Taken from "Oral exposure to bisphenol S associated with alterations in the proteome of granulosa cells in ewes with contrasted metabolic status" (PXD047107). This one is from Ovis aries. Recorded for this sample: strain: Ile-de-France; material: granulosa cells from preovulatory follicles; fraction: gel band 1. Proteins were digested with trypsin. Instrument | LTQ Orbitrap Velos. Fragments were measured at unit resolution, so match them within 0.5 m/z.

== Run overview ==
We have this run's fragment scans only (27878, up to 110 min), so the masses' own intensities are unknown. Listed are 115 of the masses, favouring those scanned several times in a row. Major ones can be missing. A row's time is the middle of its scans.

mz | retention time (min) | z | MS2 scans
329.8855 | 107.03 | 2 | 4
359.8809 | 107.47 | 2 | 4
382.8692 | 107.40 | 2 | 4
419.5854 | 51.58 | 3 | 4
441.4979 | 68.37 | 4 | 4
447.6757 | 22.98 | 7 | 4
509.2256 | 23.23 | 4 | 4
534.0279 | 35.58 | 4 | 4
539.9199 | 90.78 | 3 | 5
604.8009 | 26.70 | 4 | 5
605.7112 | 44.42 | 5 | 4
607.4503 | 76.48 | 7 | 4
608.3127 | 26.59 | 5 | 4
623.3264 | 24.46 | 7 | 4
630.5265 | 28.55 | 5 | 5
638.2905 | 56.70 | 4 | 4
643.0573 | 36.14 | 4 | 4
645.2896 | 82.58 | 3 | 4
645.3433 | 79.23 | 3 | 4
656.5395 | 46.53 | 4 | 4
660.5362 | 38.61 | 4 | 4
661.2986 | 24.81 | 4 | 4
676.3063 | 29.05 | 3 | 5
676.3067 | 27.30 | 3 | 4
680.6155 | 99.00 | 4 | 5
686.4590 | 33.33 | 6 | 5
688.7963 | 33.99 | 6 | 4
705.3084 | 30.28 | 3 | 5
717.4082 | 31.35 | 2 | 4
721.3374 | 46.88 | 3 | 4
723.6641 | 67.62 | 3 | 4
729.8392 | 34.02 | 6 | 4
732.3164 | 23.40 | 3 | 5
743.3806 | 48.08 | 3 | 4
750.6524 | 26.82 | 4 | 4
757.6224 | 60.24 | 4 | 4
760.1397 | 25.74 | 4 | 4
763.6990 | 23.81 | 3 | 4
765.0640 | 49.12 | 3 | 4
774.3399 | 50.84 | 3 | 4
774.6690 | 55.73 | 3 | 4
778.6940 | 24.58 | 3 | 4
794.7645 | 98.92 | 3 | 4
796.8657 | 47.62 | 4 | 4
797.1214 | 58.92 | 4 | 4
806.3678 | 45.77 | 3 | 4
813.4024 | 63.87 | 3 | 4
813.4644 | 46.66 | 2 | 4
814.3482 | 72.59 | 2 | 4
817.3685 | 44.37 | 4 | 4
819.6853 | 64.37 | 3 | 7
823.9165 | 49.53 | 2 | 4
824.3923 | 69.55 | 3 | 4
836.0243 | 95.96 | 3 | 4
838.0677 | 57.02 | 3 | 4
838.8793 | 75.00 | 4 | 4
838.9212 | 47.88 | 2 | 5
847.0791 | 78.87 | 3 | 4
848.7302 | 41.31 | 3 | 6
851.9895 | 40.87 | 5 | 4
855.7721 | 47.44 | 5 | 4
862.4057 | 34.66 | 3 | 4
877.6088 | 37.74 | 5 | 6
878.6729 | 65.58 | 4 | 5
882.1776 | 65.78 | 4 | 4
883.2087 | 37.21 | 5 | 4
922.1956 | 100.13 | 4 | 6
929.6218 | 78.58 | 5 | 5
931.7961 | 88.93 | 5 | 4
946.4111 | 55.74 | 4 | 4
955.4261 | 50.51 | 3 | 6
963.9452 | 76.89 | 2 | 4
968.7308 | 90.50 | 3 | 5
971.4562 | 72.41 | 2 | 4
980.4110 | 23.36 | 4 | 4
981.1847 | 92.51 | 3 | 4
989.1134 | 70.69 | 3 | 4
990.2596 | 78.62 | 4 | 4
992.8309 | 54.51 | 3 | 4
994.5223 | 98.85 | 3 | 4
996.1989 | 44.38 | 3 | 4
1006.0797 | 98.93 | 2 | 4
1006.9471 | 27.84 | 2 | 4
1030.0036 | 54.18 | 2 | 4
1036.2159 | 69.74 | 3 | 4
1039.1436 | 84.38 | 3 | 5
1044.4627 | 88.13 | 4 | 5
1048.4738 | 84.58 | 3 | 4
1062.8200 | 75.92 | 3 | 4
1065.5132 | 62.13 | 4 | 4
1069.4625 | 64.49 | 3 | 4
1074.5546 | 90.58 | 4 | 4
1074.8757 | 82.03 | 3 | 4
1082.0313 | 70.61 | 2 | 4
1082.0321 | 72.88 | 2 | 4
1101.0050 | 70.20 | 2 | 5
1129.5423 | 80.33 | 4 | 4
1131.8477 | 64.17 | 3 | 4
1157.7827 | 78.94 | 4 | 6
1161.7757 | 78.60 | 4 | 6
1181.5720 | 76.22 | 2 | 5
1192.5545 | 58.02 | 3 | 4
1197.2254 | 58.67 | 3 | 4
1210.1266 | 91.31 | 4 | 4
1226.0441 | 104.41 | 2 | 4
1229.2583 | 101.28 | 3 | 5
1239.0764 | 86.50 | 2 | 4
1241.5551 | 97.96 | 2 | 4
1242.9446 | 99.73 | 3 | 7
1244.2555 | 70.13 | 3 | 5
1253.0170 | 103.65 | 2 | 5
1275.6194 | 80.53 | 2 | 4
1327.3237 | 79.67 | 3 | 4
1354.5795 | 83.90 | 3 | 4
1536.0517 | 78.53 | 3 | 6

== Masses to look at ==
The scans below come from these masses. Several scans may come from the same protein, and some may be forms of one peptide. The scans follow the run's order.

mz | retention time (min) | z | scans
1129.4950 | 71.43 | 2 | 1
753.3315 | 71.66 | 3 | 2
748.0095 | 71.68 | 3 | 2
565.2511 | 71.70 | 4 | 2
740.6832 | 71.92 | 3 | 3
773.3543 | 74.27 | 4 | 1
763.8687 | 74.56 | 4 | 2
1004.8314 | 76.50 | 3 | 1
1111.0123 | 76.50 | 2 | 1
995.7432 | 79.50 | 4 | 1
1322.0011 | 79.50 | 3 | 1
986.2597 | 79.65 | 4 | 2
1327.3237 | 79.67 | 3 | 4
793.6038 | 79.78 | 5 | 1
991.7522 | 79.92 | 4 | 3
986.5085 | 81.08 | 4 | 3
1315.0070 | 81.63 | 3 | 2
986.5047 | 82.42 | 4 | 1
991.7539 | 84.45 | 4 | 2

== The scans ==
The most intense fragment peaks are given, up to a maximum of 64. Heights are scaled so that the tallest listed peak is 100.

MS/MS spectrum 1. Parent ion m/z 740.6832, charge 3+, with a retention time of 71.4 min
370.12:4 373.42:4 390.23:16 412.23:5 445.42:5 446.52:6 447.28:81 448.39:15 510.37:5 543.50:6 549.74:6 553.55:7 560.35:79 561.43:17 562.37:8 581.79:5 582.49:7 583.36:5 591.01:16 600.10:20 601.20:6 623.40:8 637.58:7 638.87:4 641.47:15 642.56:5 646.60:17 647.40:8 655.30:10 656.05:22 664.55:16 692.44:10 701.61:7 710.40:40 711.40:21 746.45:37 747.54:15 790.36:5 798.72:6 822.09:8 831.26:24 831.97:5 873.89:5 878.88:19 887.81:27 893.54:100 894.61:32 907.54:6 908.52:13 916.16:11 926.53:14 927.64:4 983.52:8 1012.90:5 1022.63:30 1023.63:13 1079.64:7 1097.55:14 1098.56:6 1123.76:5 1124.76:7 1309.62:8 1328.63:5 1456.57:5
Assigned peaks:
m/z 390.23: y3 +NEK
m/z 447.28: y4 +G
m/z 560.35: y5 +L
m/z 746.45: y6 +W
m/z 893.54: y7 +F
m/z 1022.63: y8 +E
m/z 790.36: y14++
m/z 641.47: b6
m/z 926.53: b9 +SPT
m/z 983.52: b10 +G
m/z 1097.55: b11 +N
m/z 600.10: b12++ +T
m/z 664.55: b13++ +E
m/z 831.26: b15++ +FW
m/z 887.81: b16++ +L
m/z 916.16: b17++ +G
m/z 638.87: y11-H2O++
m/z 623.40: b6-H2O
m/z 710.40: b7-H2O
m/z 908.52: b9-H2O
m/z 1079.64: b11-H2O
m/z 591.01: b12-H2O++
m/z 1309.62: b13-H2O
m/z 655.30: b13-H2O++
m/z 822.09: b15-H2O++
m/z 878.88: b16-H2O++ or b16-NH3++
m/z 448.39: y4 iso1
m/z 561.43: y5 iso1
m/z 642.56: b6 iso1
m/z 711.40: b7-H2O iso1
m/z 747.54: y6 iso1
m/z 894.61: y7 iso1
m/z 927.64: b9 iso1
m/z 1023.63: y8 iso1
m/z 1098.56: b11 iso1
Likeliest peptide: EGFGHLSPTGNTEFWLGNEK, 99%

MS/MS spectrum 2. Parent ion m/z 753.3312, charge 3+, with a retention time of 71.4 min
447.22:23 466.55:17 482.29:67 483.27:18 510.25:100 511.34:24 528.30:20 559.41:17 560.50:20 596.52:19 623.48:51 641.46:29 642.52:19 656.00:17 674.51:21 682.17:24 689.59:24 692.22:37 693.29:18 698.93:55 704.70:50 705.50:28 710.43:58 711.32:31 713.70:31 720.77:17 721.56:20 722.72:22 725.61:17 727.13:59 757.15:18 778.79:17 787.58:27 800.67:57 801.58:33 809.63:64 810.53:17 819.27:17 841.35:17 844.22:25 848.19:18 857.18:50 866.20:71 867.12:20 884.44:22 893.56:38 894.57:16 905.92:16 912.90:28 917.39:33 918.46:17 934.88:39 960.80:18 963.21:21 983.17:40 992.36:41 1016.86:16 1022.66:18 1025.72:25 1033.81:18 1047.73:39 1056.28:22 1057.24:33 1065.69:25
Assigned peaks: -
Likeliest peptide: not identified

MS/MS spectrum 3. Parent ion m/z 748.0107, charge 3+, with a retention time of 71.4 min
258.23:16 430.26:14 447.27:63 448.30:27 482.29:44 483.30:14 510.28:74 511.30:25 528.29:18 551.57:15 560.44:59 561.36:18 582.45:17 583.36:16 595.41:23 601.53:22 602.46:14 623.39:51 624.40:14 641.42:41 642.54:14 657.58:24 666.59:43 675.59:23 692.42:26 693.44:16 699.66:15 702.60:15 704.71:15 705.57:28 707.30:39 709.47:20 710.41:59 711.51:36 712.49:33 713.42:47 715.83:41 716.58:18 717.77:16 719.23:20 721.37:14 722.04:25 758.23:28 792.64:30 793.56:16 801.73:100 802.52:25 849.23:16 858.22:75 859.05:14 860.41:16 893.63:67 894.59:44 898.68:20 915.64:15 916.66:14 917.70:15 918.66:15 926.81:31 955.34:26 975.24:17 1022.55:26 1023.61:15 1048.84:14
Assigned peaks: -
Likeliest peptide: no peptide assigned

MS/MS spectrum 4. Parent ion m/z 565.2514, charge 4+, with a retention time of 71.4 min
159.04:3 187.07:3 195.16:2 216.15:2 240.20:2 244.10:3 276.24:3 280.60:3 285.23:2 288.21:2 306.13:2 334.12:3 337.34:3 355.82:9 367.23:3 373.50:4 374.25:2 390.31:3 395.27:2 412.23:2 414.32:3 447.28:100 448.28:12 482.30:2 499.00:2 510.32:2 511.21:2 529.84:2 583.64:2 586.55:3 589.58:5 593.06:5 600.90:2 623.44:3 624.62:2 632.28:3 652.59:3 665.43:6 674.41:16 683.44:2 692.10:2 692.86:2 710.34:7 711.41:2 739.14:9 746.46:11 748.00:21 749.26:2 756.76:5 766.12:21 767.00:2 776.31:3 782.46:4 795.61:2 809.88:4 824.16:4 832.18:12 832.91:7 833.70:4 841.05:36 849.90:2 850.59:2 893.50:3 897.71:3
Assigned peaks: -
Likeliest peptide: no confident match

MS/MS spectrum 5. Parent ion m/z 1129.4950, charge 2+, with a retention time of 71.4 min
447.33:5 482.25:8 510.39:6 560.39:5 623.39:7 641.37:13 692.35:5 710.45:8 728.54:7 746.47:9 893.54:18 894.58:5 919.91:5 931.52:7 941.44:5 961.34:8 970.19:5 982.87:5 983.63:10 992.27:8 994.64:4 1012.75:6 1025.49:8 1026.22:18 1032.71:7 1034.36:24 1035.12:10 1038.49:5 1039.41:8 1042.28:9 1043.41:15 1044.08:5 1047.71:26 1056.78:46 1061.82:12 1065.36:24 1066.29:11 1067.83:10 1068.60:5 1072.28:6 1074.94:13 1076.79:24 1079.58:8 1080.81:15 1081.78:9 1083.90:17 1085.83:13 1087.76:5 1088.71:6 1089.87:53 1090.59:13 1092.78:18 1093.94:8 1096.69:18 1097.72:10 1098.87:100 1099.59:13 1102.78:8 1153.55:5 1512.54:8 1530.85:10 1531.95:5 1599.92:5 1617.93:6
Relative to scan 1, this peptide measures about 37.95 Da heavier. The peaks in common include scan 1's b6, b10, y4, y5, y6 and y7.
Assigned peaks:
m/z 447.33: y4
m/z 560.39: y5 +L
m/z 746.47: y6 +W
m/z 893.54: y7 +F
m/z 1530.85: y13
m/z 1617.93: y14 +S
m/z 1065.36: y19++
m/z 641.37: b6
m/z 983.63: b10
m/z 992.27: b18++
m/z 1056.78: b19++ +E
m/z 1043.41: y8-NH3
m/z 1599.92: y14-H2O
m/z 510.39: b5-H2O
m/z 623.39: b6-H2O
m/z 710.45: b7-H2O
m/z 1079.58: b11-H2O
m/z 894.58: y7 iso1
m/z 1531.95: y13 iso1
Likeliest peptide: EGFGHLSPTGNTEFWLGNEK + a calcium ion in place of two protons (+37.947 Da) (site open), 90%

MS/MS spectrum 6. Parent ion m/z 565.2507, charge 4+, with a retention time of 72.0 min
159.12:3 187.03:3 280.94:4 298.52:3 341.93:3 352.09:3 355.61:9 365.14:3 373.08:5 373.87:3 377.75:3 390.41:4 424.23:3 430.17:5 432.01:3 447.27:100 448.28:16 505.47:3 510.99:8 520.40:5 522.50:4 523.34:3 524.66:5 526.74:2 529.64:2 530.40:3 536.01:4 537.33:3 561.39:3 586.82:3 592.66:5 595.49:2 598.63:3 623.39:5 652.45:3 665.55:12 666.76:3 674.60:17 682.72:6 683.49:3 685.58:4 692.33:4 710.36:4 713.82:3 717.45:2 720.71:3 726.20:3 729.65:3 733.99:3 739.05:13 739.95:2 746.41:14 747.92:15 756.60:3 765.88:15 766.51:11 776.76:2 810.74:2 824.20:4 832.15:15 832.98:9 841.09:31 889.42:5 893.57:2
Same neutral mass as scan 5, at another charge. The peaks in common include scan 5's y4, y6 and y7.
Assigned peaks:
m/z 447.27: y4
m/z 746.41: y6 +WL
m/z 893.57: y7 +F
m/z 717.45: y12++
m/z 765.88: y13++ +P
m/z 187.03: b2 +EG
m/z 674.60: b13-H2O++
m/z 747.92: b14-H2O++
m/z 841.09: b15-H2O++
m/z 448.28: y4 iso1
Likeliest peptide: EGFGHLSPTGNTEFWLGNEK + a calcium ion in place of two protons (+37.947 Da) (site open), 90%

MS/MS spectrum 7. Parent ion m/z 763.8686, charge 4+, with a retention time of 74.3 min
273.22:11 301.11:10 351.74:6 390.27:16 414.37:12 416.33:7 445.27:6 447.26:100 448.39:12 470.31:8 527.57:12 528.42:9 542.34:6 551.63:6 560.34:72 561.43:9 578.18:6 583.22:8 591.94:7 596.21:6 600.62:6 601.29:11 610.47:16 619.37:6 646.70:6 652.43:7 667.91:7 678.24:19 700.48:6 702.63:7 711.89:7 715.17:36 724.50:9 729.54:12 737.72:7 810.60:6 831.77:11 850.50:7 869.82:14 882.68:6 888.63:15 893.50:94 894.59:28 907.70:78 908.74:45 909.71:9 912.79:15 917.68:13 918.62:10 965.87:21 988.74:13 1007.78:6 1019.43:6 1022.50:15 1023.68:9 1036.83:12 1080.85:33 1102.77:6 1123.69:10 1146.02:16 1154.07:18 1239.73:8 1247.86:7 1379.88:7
Compared with scan 1, the neutral mass is about 832.42 Da heavier. Recurring here: scan 1's y3, y4, y5, y7 and y8. Shifted by that mass, divided by the ion's charge: that scan's b13++ to 1080.85 (b19++ here).
Assigned peaks:
m/z 390.27: y3 +NEK
m/z 447.26: y4 +G
m/z 560.34: y5 +L
m/z 893.50: y7 +FW
m/z 1022.50: y8 +E
m/z 1123.69: y9 +T
m/z 619.37: y10++ +N
m/z 301.11: b2 +NW
m/z 414.37: b3 +I
m/z 1019.43: b8
m/z 965.87: b17++
m/z 1080.85: b19++ +TE
m/z 1154.07: b20++ +F
m/z 869.82: b22+++ +WL
m/z 888.63: b23+++ +G
m/z 273.22: a2
m/z 831.77: b21+++ or y22-H2O+++
m/z 448.39: y4 iso1
m/z 561.43: y5 iso1
m/z 894.59: y7 iso1
m/z 1023.68: y8 iso1
Likeliest peptide: NWIQYKEGFGHLSPTGNTEFWLGNEK, 99%

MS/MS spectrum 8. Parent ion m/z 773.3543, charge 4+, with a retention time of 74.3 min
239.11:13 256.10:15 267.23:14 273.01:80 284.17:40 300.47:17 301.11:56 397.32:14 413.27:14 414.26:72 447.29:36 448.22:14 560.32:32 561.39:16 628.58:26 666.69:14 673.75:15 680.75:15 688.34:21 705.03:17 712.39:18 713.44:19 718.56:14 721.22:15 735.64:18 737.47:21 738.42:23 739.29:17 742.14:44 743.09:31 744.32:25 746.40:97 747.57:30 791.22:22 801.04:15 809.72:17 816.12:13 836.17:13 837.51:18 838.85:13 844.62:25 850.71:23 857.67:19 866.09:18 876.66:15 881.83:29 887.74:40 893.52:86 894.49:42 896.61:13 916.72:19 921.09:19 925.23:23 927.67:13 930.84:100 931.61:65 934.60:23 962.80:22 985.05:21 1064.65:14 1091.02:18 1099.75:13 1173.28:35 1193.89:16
Against scan 7, the neutral mass is about 37.94 Da heavier. The peaks in common include that scan's b2, b3, y4, y5 and y7. Shifted by that mass, divided by the ion's charge: scan 7's b19++ to 1099.75, b20++ to 1173.28.
Assigned peaks:
m/z 447.29: y4
m/z 560.32: y5 +L
m/z 746.40: y6 +W
m/z 893.52: y7 +F
m/z 809.72: y14++
m/z 866.09: y15++ +L
m/z 934.60: y16++ +H
m/z 1193.89: y21++
m/z 850.71: y22+++ +Y
m/z 930.84: y24+++ +IQ
m/z 301.11: b2 +NW
m/z 414.26: b3 +I
m/z 737.47: b12++
m/z 1099.75: b19++
m/z 1173.28: b20++ +F
m/z 284.17: b2-NH3
m/z 688.34: b5-NH3
m/z 448.22: y4 iso1
m/z 561.39: y5 iso1
m/z 747.57: y6 iso1
m/z 894.49: y7 iso1
Likeliest peptide: NWIQYKEGFGHLSPTGNTEFWLGNEK and a calcium ion in place of two protons (+37.947 Da), position not fixed by the fragments, 90%

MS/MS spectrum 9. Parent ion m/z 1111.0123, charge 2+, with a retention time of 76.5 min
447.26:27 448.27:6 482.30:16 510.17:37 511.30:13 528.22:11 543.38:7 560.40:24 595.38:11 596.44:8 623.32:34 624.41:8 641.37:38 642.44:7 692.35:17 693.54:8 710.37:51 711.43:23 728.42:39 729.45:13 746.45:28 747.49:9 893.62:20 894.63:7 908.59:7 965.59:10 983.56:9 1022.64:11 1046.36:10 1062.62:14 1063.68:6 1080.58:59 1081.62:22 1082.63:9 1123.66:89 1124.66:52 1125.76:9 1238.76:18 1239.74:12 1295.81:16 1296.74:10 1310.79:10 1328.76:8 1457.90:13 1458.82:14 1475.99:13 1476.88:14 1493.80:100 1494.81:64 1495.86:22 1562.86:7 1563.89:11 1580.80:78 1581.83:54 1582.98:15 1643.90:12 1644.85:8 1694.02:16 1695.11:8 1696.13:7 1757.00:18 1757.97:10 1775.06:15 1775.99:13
Relative to scan 1, the neutral mass is about 0.98 Da heavier. Recurring here: that scan's b6, b10, y4, y5, y6, y7 and y8.
Assigned peaks:
m/z 447.26: y4
m/z 560.40: y5 +L
m/z 746.45: y6 +W
m/z 893.62: y7 +F
m/z 1022.64: y8 +E
m/z 1123.66: y9 +T
m/z 1238.76: y10 +N[Deamidated]
m/z 1295.81: y11 +G
m/z 1493.80: y13 +PT
m/z 1580.80: y14 +S
m/z 1694.02: y15 +L
m/z 528.22: b5
m/z 641.37: b6 +L
m/z 728.42: b7 +S
m/z 983.56: b10 +PTG
m/z 1328.76: b13 +N[Deamidated]TE
m/z 543.38: y5-NH3
m/z 1562.86: y14-H2O
m/z 1563.89: y14-NH3
m/z 510.17: b5-H2O
m/z 623.32: b6-H2O
m/z 710.37: b7-H2O
m/z 908.59: b9-H2O
m/z 965.59: b10-H2O
m/z 1080.58: b11-H2O
m/z 1643.90: b15-H2O
m/z 448.27: y4 iso1
m/z 511.30: b5-H2O iso1
m/z 642.44: b6 iso1
m/z 711.43: b7-H2O iso1
m/z 894.63: y7 iso1
m/z 1081.62: b11-H2O iso1
m/z 1124.66: y9 iso1
m/z 1239.74: y10 iso1
m/z 1296.74: y11 iso1
m/z 1494.81: y13 iso1
m/z 1581.83: y14 iso1
m/z 1695.11: y15 iso1
Likeliest peptide: EGFGHLSPTGN[Deamidated]TEFWLGNEK, 98%

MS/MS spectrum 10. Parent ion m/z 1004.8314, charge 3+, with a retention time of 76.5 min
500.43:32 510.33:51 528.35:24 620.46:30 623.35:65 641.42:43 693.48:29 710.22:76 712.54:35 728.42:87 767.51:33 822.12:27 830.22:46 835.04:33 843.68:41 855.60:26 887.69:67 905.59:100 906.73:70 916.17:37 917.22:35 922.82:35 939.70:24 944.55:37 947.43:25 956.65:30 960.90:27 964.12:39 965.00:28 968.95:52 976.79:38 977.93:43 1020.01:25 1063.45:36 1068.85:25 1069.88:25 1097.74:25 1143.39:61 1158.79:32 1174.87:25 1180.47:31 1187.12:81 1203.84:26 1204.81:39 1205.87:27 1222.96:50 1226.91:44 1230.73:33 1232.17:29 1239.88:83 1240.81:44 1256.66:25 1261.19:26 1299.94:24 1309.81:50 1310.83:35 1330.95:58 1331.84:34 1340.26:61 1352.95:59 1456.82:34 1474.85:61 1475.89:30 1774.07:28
Compared with scan 1, the neutral mass is about 792.44 Da heavier. The peaks in common include scan 1's b6, b11, b16++ and b17++. Moved by the same mass: scan 1's y4 to 1239.88 (y11 here), y5 to 1352.95 (y12 here).
Assigned peaks:
m/z 939.70: y8
m/z 1068.85: y9 +E
m/z 1239.88: y11 +GN
m/z 620.46: y11++
m/z 1352.95: y12 +L
m/z 843.68: y14++ +FW
m/z 1143.39: y20++
m/z 528.35: b5
m/z 641.42: b6 +L
m/z 728.42: b7 +S
m/z 1097.74: b11
m/z 1474.85: b14 +TEF
m/z 1774.07: b16 +WL
m/z 887.69: b16++
m/z 916.17: b17++ +G
m/z 1226.91: b22++
m/z 510.33: b5-H2O
m/z 822.12: b15-H2O++
m/z 1240.81: y11 iso1
m/z 1475.89: b14 iso1
Likeliest peptide: EGFGHLSPTGNTEFWLGNEKIHLISTQ, 99%

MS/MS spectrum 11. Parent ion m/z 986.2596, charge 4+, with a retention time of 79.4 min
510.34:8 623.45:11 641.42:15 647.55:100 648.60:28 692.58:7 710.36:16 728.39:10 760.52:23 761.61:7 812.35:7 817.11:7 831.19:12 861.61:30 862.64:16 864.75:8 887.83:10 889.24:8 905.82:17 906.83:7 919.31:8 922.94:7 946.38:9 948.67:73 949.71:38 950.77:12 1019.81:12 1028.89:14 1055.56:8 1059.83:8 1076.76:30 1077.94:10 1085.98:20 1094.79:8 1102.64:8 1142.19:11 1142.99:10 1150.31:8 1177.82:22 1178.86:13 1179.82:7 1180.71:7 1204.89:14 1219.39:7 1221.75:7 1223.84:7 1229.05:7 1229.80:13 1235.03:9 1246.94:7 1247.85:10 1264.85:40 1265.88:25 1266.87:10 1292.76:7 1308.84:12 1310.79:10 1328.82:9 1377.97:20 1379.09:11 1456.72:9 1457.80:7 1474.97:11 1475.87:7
Assigned peaks:
m/z 647.55: y5
m/z 760.52: y6 +I
m/z 861.61: y7 +T
m/z 948.67: y8 +S
m/z 1076.76: y9 +Q
m/z 1177.82: y10 +T
m/z 1264.85: y11 +S
m/z 1377.97: y12 +I
m/z 1235.03: y21++
m/z 641.42: b6
m/z 728.39: b7 +S
m/z 831.19: b15++
m/z 510.34: b5-H2O
m/z 623.45: b6-H2O
m/z 1180.71: b12-H2O
m/z 1310.79: b13-NH3
m/z 1456.72: b14-H2O
m/z 887.83: b16++ or b24-H2O+++
m/z 648.60: y5 iso1
m/z 761.61: y6 iso1
m/z 862.64: y7 iso1
m/z 949.71: y8 iso1
m/z 1077.94: y9 iso1
m/z 1178.86: y10 iso1
m/z 1265.88: y11 iso1
m/z 1379.09: y12 iso1
Likeliest peptide: EGFGHLSPTGNTEFWLGNEKIHLISTQSTIPYVLR, 90%

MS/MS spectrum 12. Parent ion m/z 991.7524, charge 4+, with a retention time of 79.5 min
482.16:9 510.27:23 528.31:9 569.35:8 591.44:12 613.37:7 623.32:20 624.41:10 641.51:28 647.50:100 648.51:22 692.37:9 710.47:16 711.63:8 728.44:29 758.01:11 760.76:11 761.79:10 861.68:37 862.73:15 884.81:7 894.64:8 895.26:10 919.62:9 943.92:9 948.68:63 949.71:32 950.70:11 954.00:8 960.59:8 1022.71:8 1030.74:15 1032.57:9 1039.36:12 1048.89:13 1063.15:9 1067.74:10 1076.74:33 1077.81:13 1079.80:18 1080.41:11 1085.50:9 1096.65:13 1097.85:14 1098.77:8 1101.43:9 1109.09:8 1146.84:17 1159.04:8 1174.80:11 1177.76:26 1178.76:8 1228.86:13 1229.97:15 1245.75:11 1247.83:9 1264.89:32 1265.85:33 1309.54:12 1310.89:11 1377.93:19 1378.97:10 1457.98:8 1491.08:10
Assigned peaks:
m/z 647.50: y5
m/z 861.68: y7 +TI
m/z 948.68: y8 +S
m/z 1076.74: y9 +Q
m/z 1177.76: y10 +T
m/z 1264.89: y11 +S
m/z 1377.93: y12 +I
m/z 1491.08: y13 +L
m/z 1067.74: y18++
m/z 1245.75: y21++ +WLG
m/z 528.31: b5
m/z 641.51: b6 +L
m/z 728.44: b7 +S
m/z 1048.89: b19++
m/z 1247.83: y11-NH3
m/z 710.47: b7-H2O
m/z 1228.86: b22-H2O++
m/z 613.37: a6
m/z 648.51: y5 iso1
m/z 711.63: b7-H2O iso1
m/z 862.73: y7 iso1
m/z 949.71: y8 iso1
m/z 1077.81: y9 iso1
m/z 1178.76: y10 iso1
m/z 1378.97: y12 iso1
Likeliest peptide: EGFGHLSPTGNTEFWLGNEKIHLISTQSTIPYVLR plus a sodium ion in place of a proton (+21.982 Da), site not determined, 40%

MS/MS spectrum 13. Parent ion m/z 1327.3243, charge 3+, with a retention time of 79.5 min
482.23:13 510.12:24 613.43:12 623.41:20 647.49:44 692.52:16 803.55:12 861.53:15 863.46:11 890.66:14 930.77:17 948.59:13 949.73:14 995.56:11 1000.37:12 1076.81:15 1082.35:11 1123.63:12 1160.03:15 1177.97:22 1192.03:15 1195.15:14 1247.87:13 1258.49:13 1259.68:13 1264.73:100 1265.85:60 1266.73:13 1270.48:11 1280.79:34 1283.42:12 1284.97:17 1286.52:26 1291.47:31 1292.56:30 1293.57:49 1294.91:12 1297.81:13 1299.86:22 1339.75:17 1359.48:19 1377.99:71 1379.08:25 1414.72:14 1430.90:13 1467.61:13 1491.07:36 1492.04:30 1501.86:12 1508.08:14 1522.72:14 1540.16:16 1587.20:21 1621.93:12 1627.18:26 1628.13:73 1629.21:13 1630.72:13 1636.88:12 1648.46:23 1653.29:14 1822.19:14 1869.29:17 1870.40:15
Assigned peaks: -
Likeliest peptide: no confident match

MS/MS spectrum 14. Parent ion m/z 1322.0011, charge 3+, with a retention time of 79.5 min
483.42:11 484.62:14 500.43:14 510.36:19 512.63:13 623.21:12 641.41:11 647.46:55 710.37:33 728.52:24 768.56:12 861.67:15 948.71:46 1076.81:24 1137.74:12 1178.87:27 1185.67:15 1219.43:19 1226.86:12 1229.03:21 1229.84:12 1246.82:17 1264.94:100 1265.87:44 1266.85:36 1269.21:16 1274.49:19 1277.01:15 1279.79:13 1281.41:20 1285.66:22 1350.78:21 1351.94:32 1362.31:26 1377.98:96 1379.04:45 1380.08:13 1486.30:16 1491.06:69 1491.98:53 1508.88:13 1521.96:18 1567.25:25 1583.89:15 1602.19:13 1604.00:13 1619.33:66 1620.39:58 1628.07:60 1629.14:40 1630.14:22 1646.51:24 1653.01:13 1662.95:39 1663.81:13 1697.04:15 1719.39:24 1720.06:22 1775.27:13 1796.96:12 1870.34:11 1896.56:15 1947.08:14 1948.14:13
Assigned peaks:
m/z 647.46: y5
m/z 861.67: y7 +TI
m/z 948.71: y8 +S
m/z 1076.81: y9 +Q
m/z 1264.94: y11 +ST
m/z 1377.98: y12 +I
m/z 1491.06: y13 +L
m/z 1628.07: y14 +H
m/z 1619.33: y28++
m/z 1719.39: y30++ +LS
m/z 641.41: b6
m/z 728.52: b7 +S
m/z 1350.78: b24++
m/z 1508.88: b27++ +STQ
m/z 1246.82: y11-H2O
m/z 510.36: b5-H2O
m/z 500.43: a5
m/z 1265.87: y11 iso1
m/z 1379.04: y12 iso1
m/z 1491.98: y13 iso1
m/z 1629.14: y14 iso1
Likeliest peptide: EGFGHLSPTGNTEFWLGNEKIHLISTQSTIPYVLR, carrying a sodium ion in place of a proton (+21.982 Da) at an undetermined site, 40%

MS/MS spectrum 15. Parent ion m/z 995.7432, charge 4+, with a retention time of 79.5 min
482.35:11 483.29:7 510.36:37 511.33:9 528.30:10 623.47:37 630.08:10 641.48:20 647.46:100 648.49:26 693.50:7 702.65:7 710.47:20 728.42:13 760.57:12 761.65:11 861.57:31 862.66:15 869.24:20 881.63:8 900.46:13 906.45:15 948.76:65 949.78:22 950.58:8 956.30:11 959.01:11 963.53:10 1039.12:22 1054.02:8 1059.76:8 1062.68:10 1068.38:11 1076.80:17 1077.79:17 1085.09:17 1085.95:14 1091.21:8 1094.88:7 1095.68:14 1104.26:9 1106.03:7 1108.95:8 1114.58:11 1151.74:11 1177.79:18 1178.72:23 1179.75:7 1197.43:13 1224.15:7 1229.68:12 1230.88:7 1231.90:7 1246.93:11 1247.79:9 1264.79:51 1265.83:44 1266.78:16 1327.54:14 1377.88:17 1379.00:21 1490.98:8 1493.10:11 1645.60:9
Compared with scan 11, this peptide measures about 37.93 Da heavier. Recurring here: that scan's y5, y6, y7, y8, y9, y10, y11 and y12.
Assigned peaks:
m/z 647.46: y5
m/z 760.57: y6 +I
m/z 861.57: y7 +T
m/z 948.76: y8 +S
m/z 1076.80: y9 +Q
m/z 1177.79: y10 +T
m/z 1264.79: y11 +S
m/z 1377.88: y12 +I
m/z 1490.98: y13 +L
m/z 1104.26: y19++
m/z 1085.09: y28+++
m/z 1197.43: y31+++ +HLS
m/z 528.30: b5
m/z 641.48: b6 +L
m/z 728.42: b7 +S
m/z 1231.90: b33+++
m/z 510.36: b5-H2O
m/z 623.47: b6-H2O
m/z 710.47: b7-H2O
m/z 1151.74: y20-H2O++ or y30+++
m/z 1327.54: y22++ or b13
m/z 511.33: b5-H2O iso1
m/z 648.49: y5 iso1
m/z 862.66: y7 iso1
m/z 949.78: y8 iso1
m/z 1265.83: y11 iso1
Likeliest peptide: EGFGHLSPTGNTEFWLGNEKIHLISTQSTIPYVLR, carrying a calcium ion in place of two protons (+37.947 Da) at an undetermined site, 90%

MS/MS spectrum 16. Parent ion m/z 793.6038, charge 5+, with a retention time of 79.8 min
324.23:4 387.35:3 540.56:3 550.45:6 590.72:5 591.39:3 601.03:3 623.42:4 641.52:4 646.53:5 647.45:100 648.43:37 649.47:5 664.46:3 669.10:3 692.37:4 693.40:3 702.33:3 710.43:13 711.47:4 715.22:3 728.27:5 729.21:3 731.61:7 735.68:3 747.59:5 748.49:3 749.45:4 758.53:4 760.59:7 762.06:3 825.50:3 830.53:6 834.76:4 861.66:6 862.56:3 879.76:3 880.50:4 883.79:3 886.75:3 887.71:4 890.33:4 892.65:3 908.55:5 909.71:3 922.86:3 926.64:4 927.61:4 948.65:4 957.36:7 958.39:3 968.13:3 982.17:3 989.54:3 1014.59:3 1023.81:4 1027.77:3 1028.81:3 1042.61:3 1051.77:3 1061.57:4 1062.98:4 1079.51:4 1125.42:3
Assigned peaks:
m/z 387.35: y3 +VLR
m/z 550.45: y4 +Y
m/z 647.45: y5 +P
m/z 760.59: y6 +I
m/z 861.66: y7 +T
m/z 948.65: y8 +S
m/z 825.50: b8
m/z 623.42: b6-H2O
m/z 710.43: b7-H2O
m/z 908.55: b9-H2O
m/z 648.43: y5 iso1
m/z 711.47: b7-H2O iso1
m/z 862.56: y7 iso1
m/z 909.71: b9-H2O iso1
Likeliest peptide: EGFGHLSPTGNTEFWLGNEKIHLISTQSTIPYVLR with a sodium ion in place of a proton (+21.982 Da); the site is not settled, 40%

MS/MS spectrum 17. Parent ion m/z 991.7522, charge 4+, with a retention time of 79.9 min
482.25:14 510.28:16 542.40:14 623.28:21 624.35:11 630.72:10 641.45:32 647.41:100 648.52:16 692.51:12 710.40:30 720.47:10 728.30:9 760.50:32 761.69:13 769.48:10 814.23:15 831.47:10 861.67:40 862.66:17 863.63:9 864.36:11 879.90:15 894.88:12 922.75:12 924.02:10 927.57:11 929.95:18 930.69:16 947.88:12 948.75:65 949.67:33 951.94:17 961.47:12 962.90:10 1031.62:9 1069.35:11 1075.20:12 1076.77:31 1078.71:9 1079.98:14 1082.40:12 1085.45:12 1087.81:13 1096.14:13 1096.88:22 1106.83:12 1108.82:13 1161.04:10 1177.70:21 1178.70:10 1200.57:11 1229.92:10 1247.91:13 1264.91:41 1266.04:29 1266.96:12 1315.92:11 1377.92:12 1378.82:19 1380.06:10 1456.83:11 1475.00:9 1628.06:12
Assigned peaks:
m/z 647.41: y5
m/z 760.50: y6 +I
m/z 861.67: y7 +T
m/z 948.75: y8 +S
m/z 1076.77: y9 +Q
m/z 1177.70: y10 +T
m/z 1264.91: y11 +S
m/z 1377.92: y12 +I
m/z 1628.06: y14 +HL
m/z 1096.14: y19++
m/z 1079.98: y28+++
m/z 1108.82: y29+++ +S
m/z 641.45: b6
m/z 728.30: b7 +S
m/z 1106.83: b30+++
m/z 930.69: y8-H2O
m/z 510.28: b5-H2O
m/z 710.40: b7-H2O
m/z 1456.83: b14-H2O
m/z 648.52: y5 iso1
m/z 761.69: y6 iso1
m/z 862.66: y7 iso1
m/z 949.67: y8 iso1
m/z 1178.70: y10 iso1
m/z 1266.04: y11 iso1
Likeliest peptide: EGFGHLSPTGNTEFWLGNEKIHLISTQSTIPYVLR with a sodium ion in place of a proton (+21.982 Da) (unlocalised), 40%

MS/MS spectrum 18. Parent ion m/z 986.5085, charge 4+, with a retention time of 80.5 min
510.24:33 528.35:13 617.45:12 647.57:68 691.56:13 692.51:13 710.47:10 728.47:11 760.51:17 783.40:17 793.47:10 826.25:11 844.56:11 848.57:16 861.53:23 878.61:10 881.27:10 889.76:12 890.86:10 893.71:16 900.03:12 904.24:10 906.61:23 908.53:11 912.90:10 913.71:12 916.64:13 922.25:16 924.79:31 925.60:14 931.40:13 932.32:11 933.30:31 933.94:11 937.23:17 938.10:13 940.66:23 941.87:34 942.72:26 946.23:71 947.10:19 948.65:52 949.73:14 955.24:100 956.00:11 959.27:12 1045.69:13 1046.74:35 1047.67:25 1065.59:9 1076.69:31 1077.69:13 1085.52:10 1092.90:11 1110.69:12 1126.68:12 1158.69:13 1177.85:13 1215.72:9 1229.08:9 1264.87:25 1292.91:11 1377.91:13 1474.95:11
Assigned peaks:
m/z 647.57: y5
m/z 760.51: y6 +I
m/z 861.53: y7 +T
m/z 948.65: y8 +S
m/z 1076.69: y9 +Q
m/z 1177.85: y10 +T
m/z 1264.87: y11 +S
m/z 1377.91: y12 +I
m/z 1085.52: y19++
m/z 528.35: b5
m/z 728.47: b7 +LS
m/z 844.56: y7-NH3
m/z 510.24: b5-H2O
m/z 710.47: b7-H2O
m/z 908.53: b9-H2O
m/z 949.73: y8 iso1
m/z 1077.69: y9 iso1
Likeliest peptide: EGFGHLSPTGNTEFWLGNEKIHLISTQSTIPYVLR isolated at M+1, 45%; else EGFGHLSPTGNTEFWLGN[Deamidated]EKIHLISTQSTIPYVLR, 30%; else EGFGHLSPTGN[Deamidated]TEFWLGNEKIHLISTQSTIPYVLR, 10%

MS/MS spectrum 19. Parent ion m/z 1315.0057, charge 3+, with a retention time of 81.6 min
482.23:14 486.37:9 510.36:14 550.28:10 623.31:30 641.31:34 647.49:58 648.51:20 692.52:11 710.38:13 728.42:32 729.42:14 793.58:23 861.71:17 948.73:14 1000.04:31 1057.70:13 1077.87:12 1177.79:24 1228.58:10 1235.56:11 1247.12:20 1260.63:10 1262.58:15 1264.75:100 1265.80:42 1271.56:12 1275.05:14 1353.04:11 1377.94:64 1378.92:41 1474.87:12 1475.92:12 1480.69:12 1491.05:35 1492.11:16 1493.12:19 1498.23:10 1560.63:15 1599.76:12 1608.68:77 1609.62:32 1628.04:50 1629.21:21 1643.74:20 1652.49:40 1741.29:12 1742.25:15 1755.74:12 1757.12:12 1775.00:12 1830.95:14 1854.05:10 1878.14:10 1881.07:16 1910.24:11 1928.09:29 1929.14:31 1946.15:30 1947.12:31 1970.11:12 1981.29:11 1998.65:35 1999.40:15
Compared with scan 11, this peptide measures about 0.99 Da heavier. Recurring here: that scan's b6, b7, y5, y7, y8, y10, y11 and y12.
Assigned peaks:
m/z 550.28: y4
m/z 647.49: y5 +P
m/z 861.71: y7 +TI
m/z 948.73: y8 +S
m/z 1177.79: y10 +TQ
m/z 1264.75: y11 +S
m/z 1377.94: y12 +I
m/z 1491.05: y13 +L
m/z 1628.04: y14 +H
m/z 1741.29: y15 +I
m/z 1000.04: y17++ +EK
m/z 1235.56: y21++
m/z 1480.69: y25++
m/z 1608.68: y28++ +PTG
m/z 641.31: b6
m/z 728.42: b7 +S
m/z 1474.87: b14
m/z 1830.95: b17 +WLG
m/z 1946.15: b18 +N[Deamidated]
m/z 1498.23: b27++
m/z 510.36: b5-H2O
m/z 623.31: b6-H2O
m/z 710.38: b7-H2O
m/z 1643.74: b15-NH3 or y29-NH3++
m/z 648.51: y5 iso1
m/z 729.42: b7 iso1
m/z 1265.80: y11 iso1
m/z 1378.92: y12 iso1
m/z 1475.92: b14 iso1
m/z 1492.11: y13 iso1
m/z 1629.21: y14 iso1
m/z 1742.25: y15 iso1
m/z 1947.12: b18 iso1
Likeliest peptide: EGFGHLSPTGNTEFWLGN[Deamidated]EKIHLISTQSTIPYVLR, 60%; else EGFGHLSPTGN[Deamidated]TEFWLGNEKIHLISTQSTIPYVLR, 20%; else EGFGHLSPTGNTEFWLGNEKIHLISTQ[Deamidated]STIPYVLR, 5%
The doubt is over which residue is modified.

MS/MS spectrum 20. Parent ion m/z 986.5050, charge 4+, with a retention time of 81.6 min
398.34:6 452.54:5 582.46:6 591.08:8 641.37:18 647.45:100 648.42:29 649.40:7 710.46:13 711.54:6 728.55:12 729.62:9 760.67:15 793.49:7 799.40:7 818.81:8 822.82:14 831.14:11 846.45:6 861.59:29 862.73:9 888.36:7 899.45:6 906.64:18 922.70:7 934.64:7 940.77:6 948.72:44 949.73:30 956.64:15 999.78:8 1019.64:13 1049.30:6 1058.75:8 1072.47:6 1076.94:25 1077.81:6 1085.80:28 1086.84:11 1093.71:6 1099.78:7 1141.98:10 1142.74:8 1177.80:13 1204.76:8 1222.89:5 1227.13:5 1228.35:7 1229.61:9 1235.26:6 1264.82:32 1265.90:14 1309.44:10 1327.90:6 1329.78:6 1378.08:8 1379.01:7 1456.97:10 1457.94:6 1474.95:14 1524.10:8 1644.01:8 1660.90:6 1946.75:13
Compared with scan 11, the neutral mass is about 0.98 Da heavier. Recurring here: scan 11's y5, y6, y7, y8, y10, y11, y12 and y21++.
Assigned peaks:
m/z 647.45: y5
m/z 760.67: y6 +I
m/z 861.59: y7 +T
m/z 948.72: y8 +S
m/z 1177.80: y10 +TQ
m/z 1264.82: y11 +S
m/z 1378.08: y12 +I
m/z 999.78: y17++
m/z 1085.80: y19++ +GN[Deamidated]
m/z 1235.26: y21++ +WL
m/z 641.37: b6
m/z 728.55: b7 +S
m/z 1327.90: b13
m/z 1474.95: b14 +F
m/z 1660.90: b15 +W
m/z 831.14: b15++
m/z 956.64: b26+++
m/z 1058.75: y9-H2O
m/z 710.46: b7-H2O
m/z 591.08: b12-H2O++
m/z 1456.97: b14-H2O
m/z 1076.94: y9 or y19-H2O++
m/z 648.42: y5 iso1
m/z 711.54: b7-H2O iso1
m/z 862.73: y7 iso1
m/z 949.73: y8 iso1
m/z 1265.90: y11 iso1
m/z 1379.01: y12 iso1
m/z 1457.94: b14-H2O iso1
Likeliest peptide: EGFGHLSPTGNTEFWLGN[Deamidated]EKIHLISTQSTIPYVLR, 95%

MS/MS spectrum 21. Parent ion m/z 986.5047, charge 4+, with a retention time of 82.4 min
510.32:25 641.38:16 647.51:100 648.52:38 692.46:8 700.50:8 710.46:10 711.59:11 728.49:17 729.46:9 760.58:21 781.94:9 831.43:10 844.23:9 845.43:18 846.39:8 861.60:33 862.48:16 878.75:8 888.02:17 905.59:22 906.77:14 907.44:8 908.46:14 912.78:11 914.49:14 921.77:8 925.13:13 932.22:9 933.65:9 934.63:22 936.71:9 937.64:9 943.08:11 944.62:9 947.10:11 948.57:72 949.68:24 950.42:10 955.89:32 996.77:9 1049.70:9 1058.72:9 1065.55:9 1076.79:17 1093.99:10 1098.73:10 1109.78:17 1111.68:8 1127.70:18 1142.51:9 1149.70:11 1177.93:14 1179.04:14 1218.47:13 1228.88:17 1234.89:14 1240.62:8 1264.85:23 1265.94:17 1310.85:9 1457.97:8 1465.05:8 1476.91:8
The same precursor as scan 20. A modification may sit on another residue here, which would move the fragments between the two sites. The peaks in common include scan 20's b7, b15++, y5, y6, y7, y8, y11 and y21++.
Assigned peaks:
m/z 647.51: y5
m/z 760.58: y6 +I
m/z 861.60: y7 +T
m/z 948.57: y8 +S
m/z 1076.79: y9 +Q
m/z 1264.85: y11 +ST
m/z 1234.89: y21++
m/z 641.38: b6
m/z 728.49: b7 +S
m/z 1098.73: b11
m/z 831.43: b15++
m/z 1058.72: y9-H2O
m/z 510.32: b5-H2O
m/z 710.46: b7-H2O
m/z 1149.70: b21-H2O++
m/z 648.52: y5 iso1
m/z 729.46: b7 iso1
m/z 862.48: y7 iso1
m/z 949.68: y8 iso1
m/z 1265.94: y11 iso1
Likeliest peptide: EGFGHLSPTGN[Deamidated]TEFWLGNEKIHLISTQSTIPYVLR, 70%; else EGFGHLSPTGNTEFWLGN[Deamidated]EKIHLISTQSTIPYVLR, 10%
The doubt is over which residue is modified.

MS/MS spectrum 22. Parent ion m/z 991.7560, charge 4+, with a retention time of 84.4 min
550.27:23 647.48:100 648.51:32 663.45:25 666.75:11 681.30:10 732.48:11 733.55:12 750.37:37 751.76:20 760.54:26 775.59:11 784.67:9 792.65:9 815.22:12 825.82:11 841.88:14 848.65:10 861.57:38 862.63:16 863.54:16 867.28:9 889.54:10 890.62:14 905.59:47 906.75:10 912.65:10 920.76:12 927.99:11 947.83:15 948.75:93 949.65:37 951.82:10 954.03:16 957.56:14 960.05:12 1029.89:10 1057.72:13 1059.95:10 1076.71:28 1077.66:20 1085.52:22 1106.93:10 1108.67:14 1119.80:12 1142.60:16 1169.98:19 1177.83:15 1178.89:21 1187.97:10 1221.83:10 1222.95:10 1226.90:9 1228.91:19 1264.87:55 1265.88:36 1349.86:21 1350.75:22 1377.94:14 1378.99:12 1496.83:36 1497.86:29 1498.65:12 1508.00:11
Relative to scan 11, the neutral mass is about 21.99 Da heavier. Recurring here: scan 11's y5, y6, y7, y8, y9, y10, y11 and y12. Moved by the same mass: scan 11's b6 to 663.45, b7 to 750.37.
Assigned peaks:
m/z 647.48: y5
m/z 760.54: y6 +I
m/z 861.57: y7 +T
m/z 948.75: y8 +S
m/z 1076.71: y9 +Q
m/z 1177.83: y10 +T
m/z 1264.87: y11 +S
m/z 1377.94: y12 +I
m/z 1085.52: y19++
m/z 663.45: b6
m/z 750.37: b7 +S
m/z 1349.86: b13
m/z 1496.83: b14 +F
m/z 1350.75: b24++
m/z 1106.93: b30+++
m/z 732.48: b7-H2O
m/z 1228.91: b22-H2O++
m/z 550.27: b5 or y4
m/z 648.51: y5 iso1
m/z 862.63: y7 iso1
m/z 949.65: y8 iso1
m/z 1077.66: y9 iso1
m/z 1265.88: y11 iso1
m/z 1378.99: y12 iso1
m/z 1497.86: b14 iso1
Likeliest peptide: EGFGHLSPTGNTEFWLGNEKIHLISTQSTIPYVLR with a sodium ion in place of a proton (+21.982 Da); the site is not settled, 90%

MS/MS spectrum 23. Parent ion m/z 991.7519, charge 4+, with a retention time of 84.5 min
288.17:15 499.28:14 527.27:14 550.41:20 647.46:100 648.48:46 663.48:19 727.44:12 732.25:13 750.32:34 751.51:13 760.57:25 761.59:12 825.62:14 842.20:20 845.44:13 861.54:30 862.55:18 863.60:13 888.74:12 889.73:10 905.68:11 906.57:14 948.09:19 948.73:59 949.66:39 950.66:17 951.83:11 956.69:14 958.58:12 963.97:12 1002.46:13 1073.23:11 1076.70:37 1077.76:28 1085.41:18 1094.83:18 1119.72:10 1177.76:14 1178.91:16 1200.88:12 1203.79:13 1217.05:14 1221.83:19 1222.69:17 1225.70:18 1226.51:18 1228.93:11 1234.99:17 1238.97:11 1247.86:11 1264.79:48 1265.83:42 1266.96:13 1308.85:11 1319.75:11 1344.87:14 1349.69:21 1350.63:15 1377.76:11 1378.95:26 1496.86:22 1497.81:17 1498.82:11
Assigned peaks: -
Likeliest peptide: unknown

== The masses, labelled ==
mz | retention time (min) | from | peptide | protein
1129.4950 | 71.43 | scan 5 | EGFGHLSPTGNTEFWLGNEK plus a calcium ion in place of two protons (+37.947 Da), site not determined | FGG
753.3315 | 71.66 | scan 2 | unknown | -
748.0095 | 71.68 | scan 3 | unknown | -
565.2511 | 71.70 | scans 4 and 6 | EGFGHLSPTGNTEFWLGNEK with a calcium ion in place of two protons (+37.947 Da) (unlocalised) | FGG
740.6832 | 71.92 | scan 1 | EGFGHLSPTGNTEFWLGNEK | FGG
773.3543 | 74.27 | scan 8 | NWIQYKEGFGHLSPTGNTEFWLGNEK with a calcium ion in place of two protons (+37.947 Da) (unlocalised) | FGG
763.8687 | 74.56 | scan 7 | NWIQYKEGFGHLSPTGNTEFWLGNEK | FGG
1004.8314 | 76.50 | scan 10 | EGFGHLSPTGNTEFWLGNEKIHLISTQ | FGG
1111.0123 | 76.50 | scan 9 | EGFGHLSPTGN[Deamidated]TEFWLGNEK | FGG
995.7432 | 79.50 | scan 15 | EGFGHLSPTGNTEFWLGNEKIHLISTQSTIPYVLR with a calcium ion in place of two protons (+37.947 Da) (unlocalised) | FGG
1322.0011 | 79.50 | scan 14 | EGFGHLSPTGNTEFWLGNEKIHLISTQSTIPYVLR with a sodium ion in place of a proton (+21.982 Da); the site is not settled (only a guess) | FGG, if the peptide is right
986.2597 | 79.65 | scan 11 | EGFGHLSPTGNTEFWLGNEKIHLISTQSTIPYVLR | FGG
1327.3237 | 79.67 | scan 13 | unknown | -
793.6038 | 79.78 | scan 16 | EGFGHLSPTGNTEFWLGNEKIHLISTQSTIPYVLR with a sodium ion in place of a proton (+21.982 Da); the site is not settled (only a guess) | FGG, if the peptide is right
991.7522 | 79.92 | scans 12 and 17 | EGFGHLSPTGNTEFWLGNEKIHLISTQSTIPYVLR, carrying a sodium ion in place of a proton (+21.982 Da) at an undetermined site (only a guess) | FGG, if the peptide is right
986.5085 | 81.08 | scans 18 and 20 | EGFGHLSPTGNTEFWLGN[Deamidated]EKIHLISTQSTIPYVLR | FGG
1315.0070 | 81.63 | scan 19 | EGFGHLSPTGNTEFWLGN[Deamidated]EKIHLISTQSTIPYVLR (site uncertain) | FGG
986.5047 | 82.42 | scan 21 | EGFGHLSPTGN[Deamidated]TEFWLGNEKIHLISTQSTIPYVLR (uncertain) | FGG, if the peptide is right
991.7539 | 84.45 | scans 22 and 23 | EGFGHLSPTGNTEFWLGNEKIHLISTQSTIPYVLR with a sodium ion in place of a proton (+21.982 Da); the site is not settled | FGG

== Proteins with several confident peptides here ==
- Scans 1, 5, 6, 7, 8, 9, 10, 11, 15, 18, 19, 20 and 22: 4 peptides of Fibrinogen gamma chain (FGG, A0AC11BYL8). These scans cover residues 231-271 of its 434 residues. Scans 12, 14, 16, 17 and 21 may belong here too.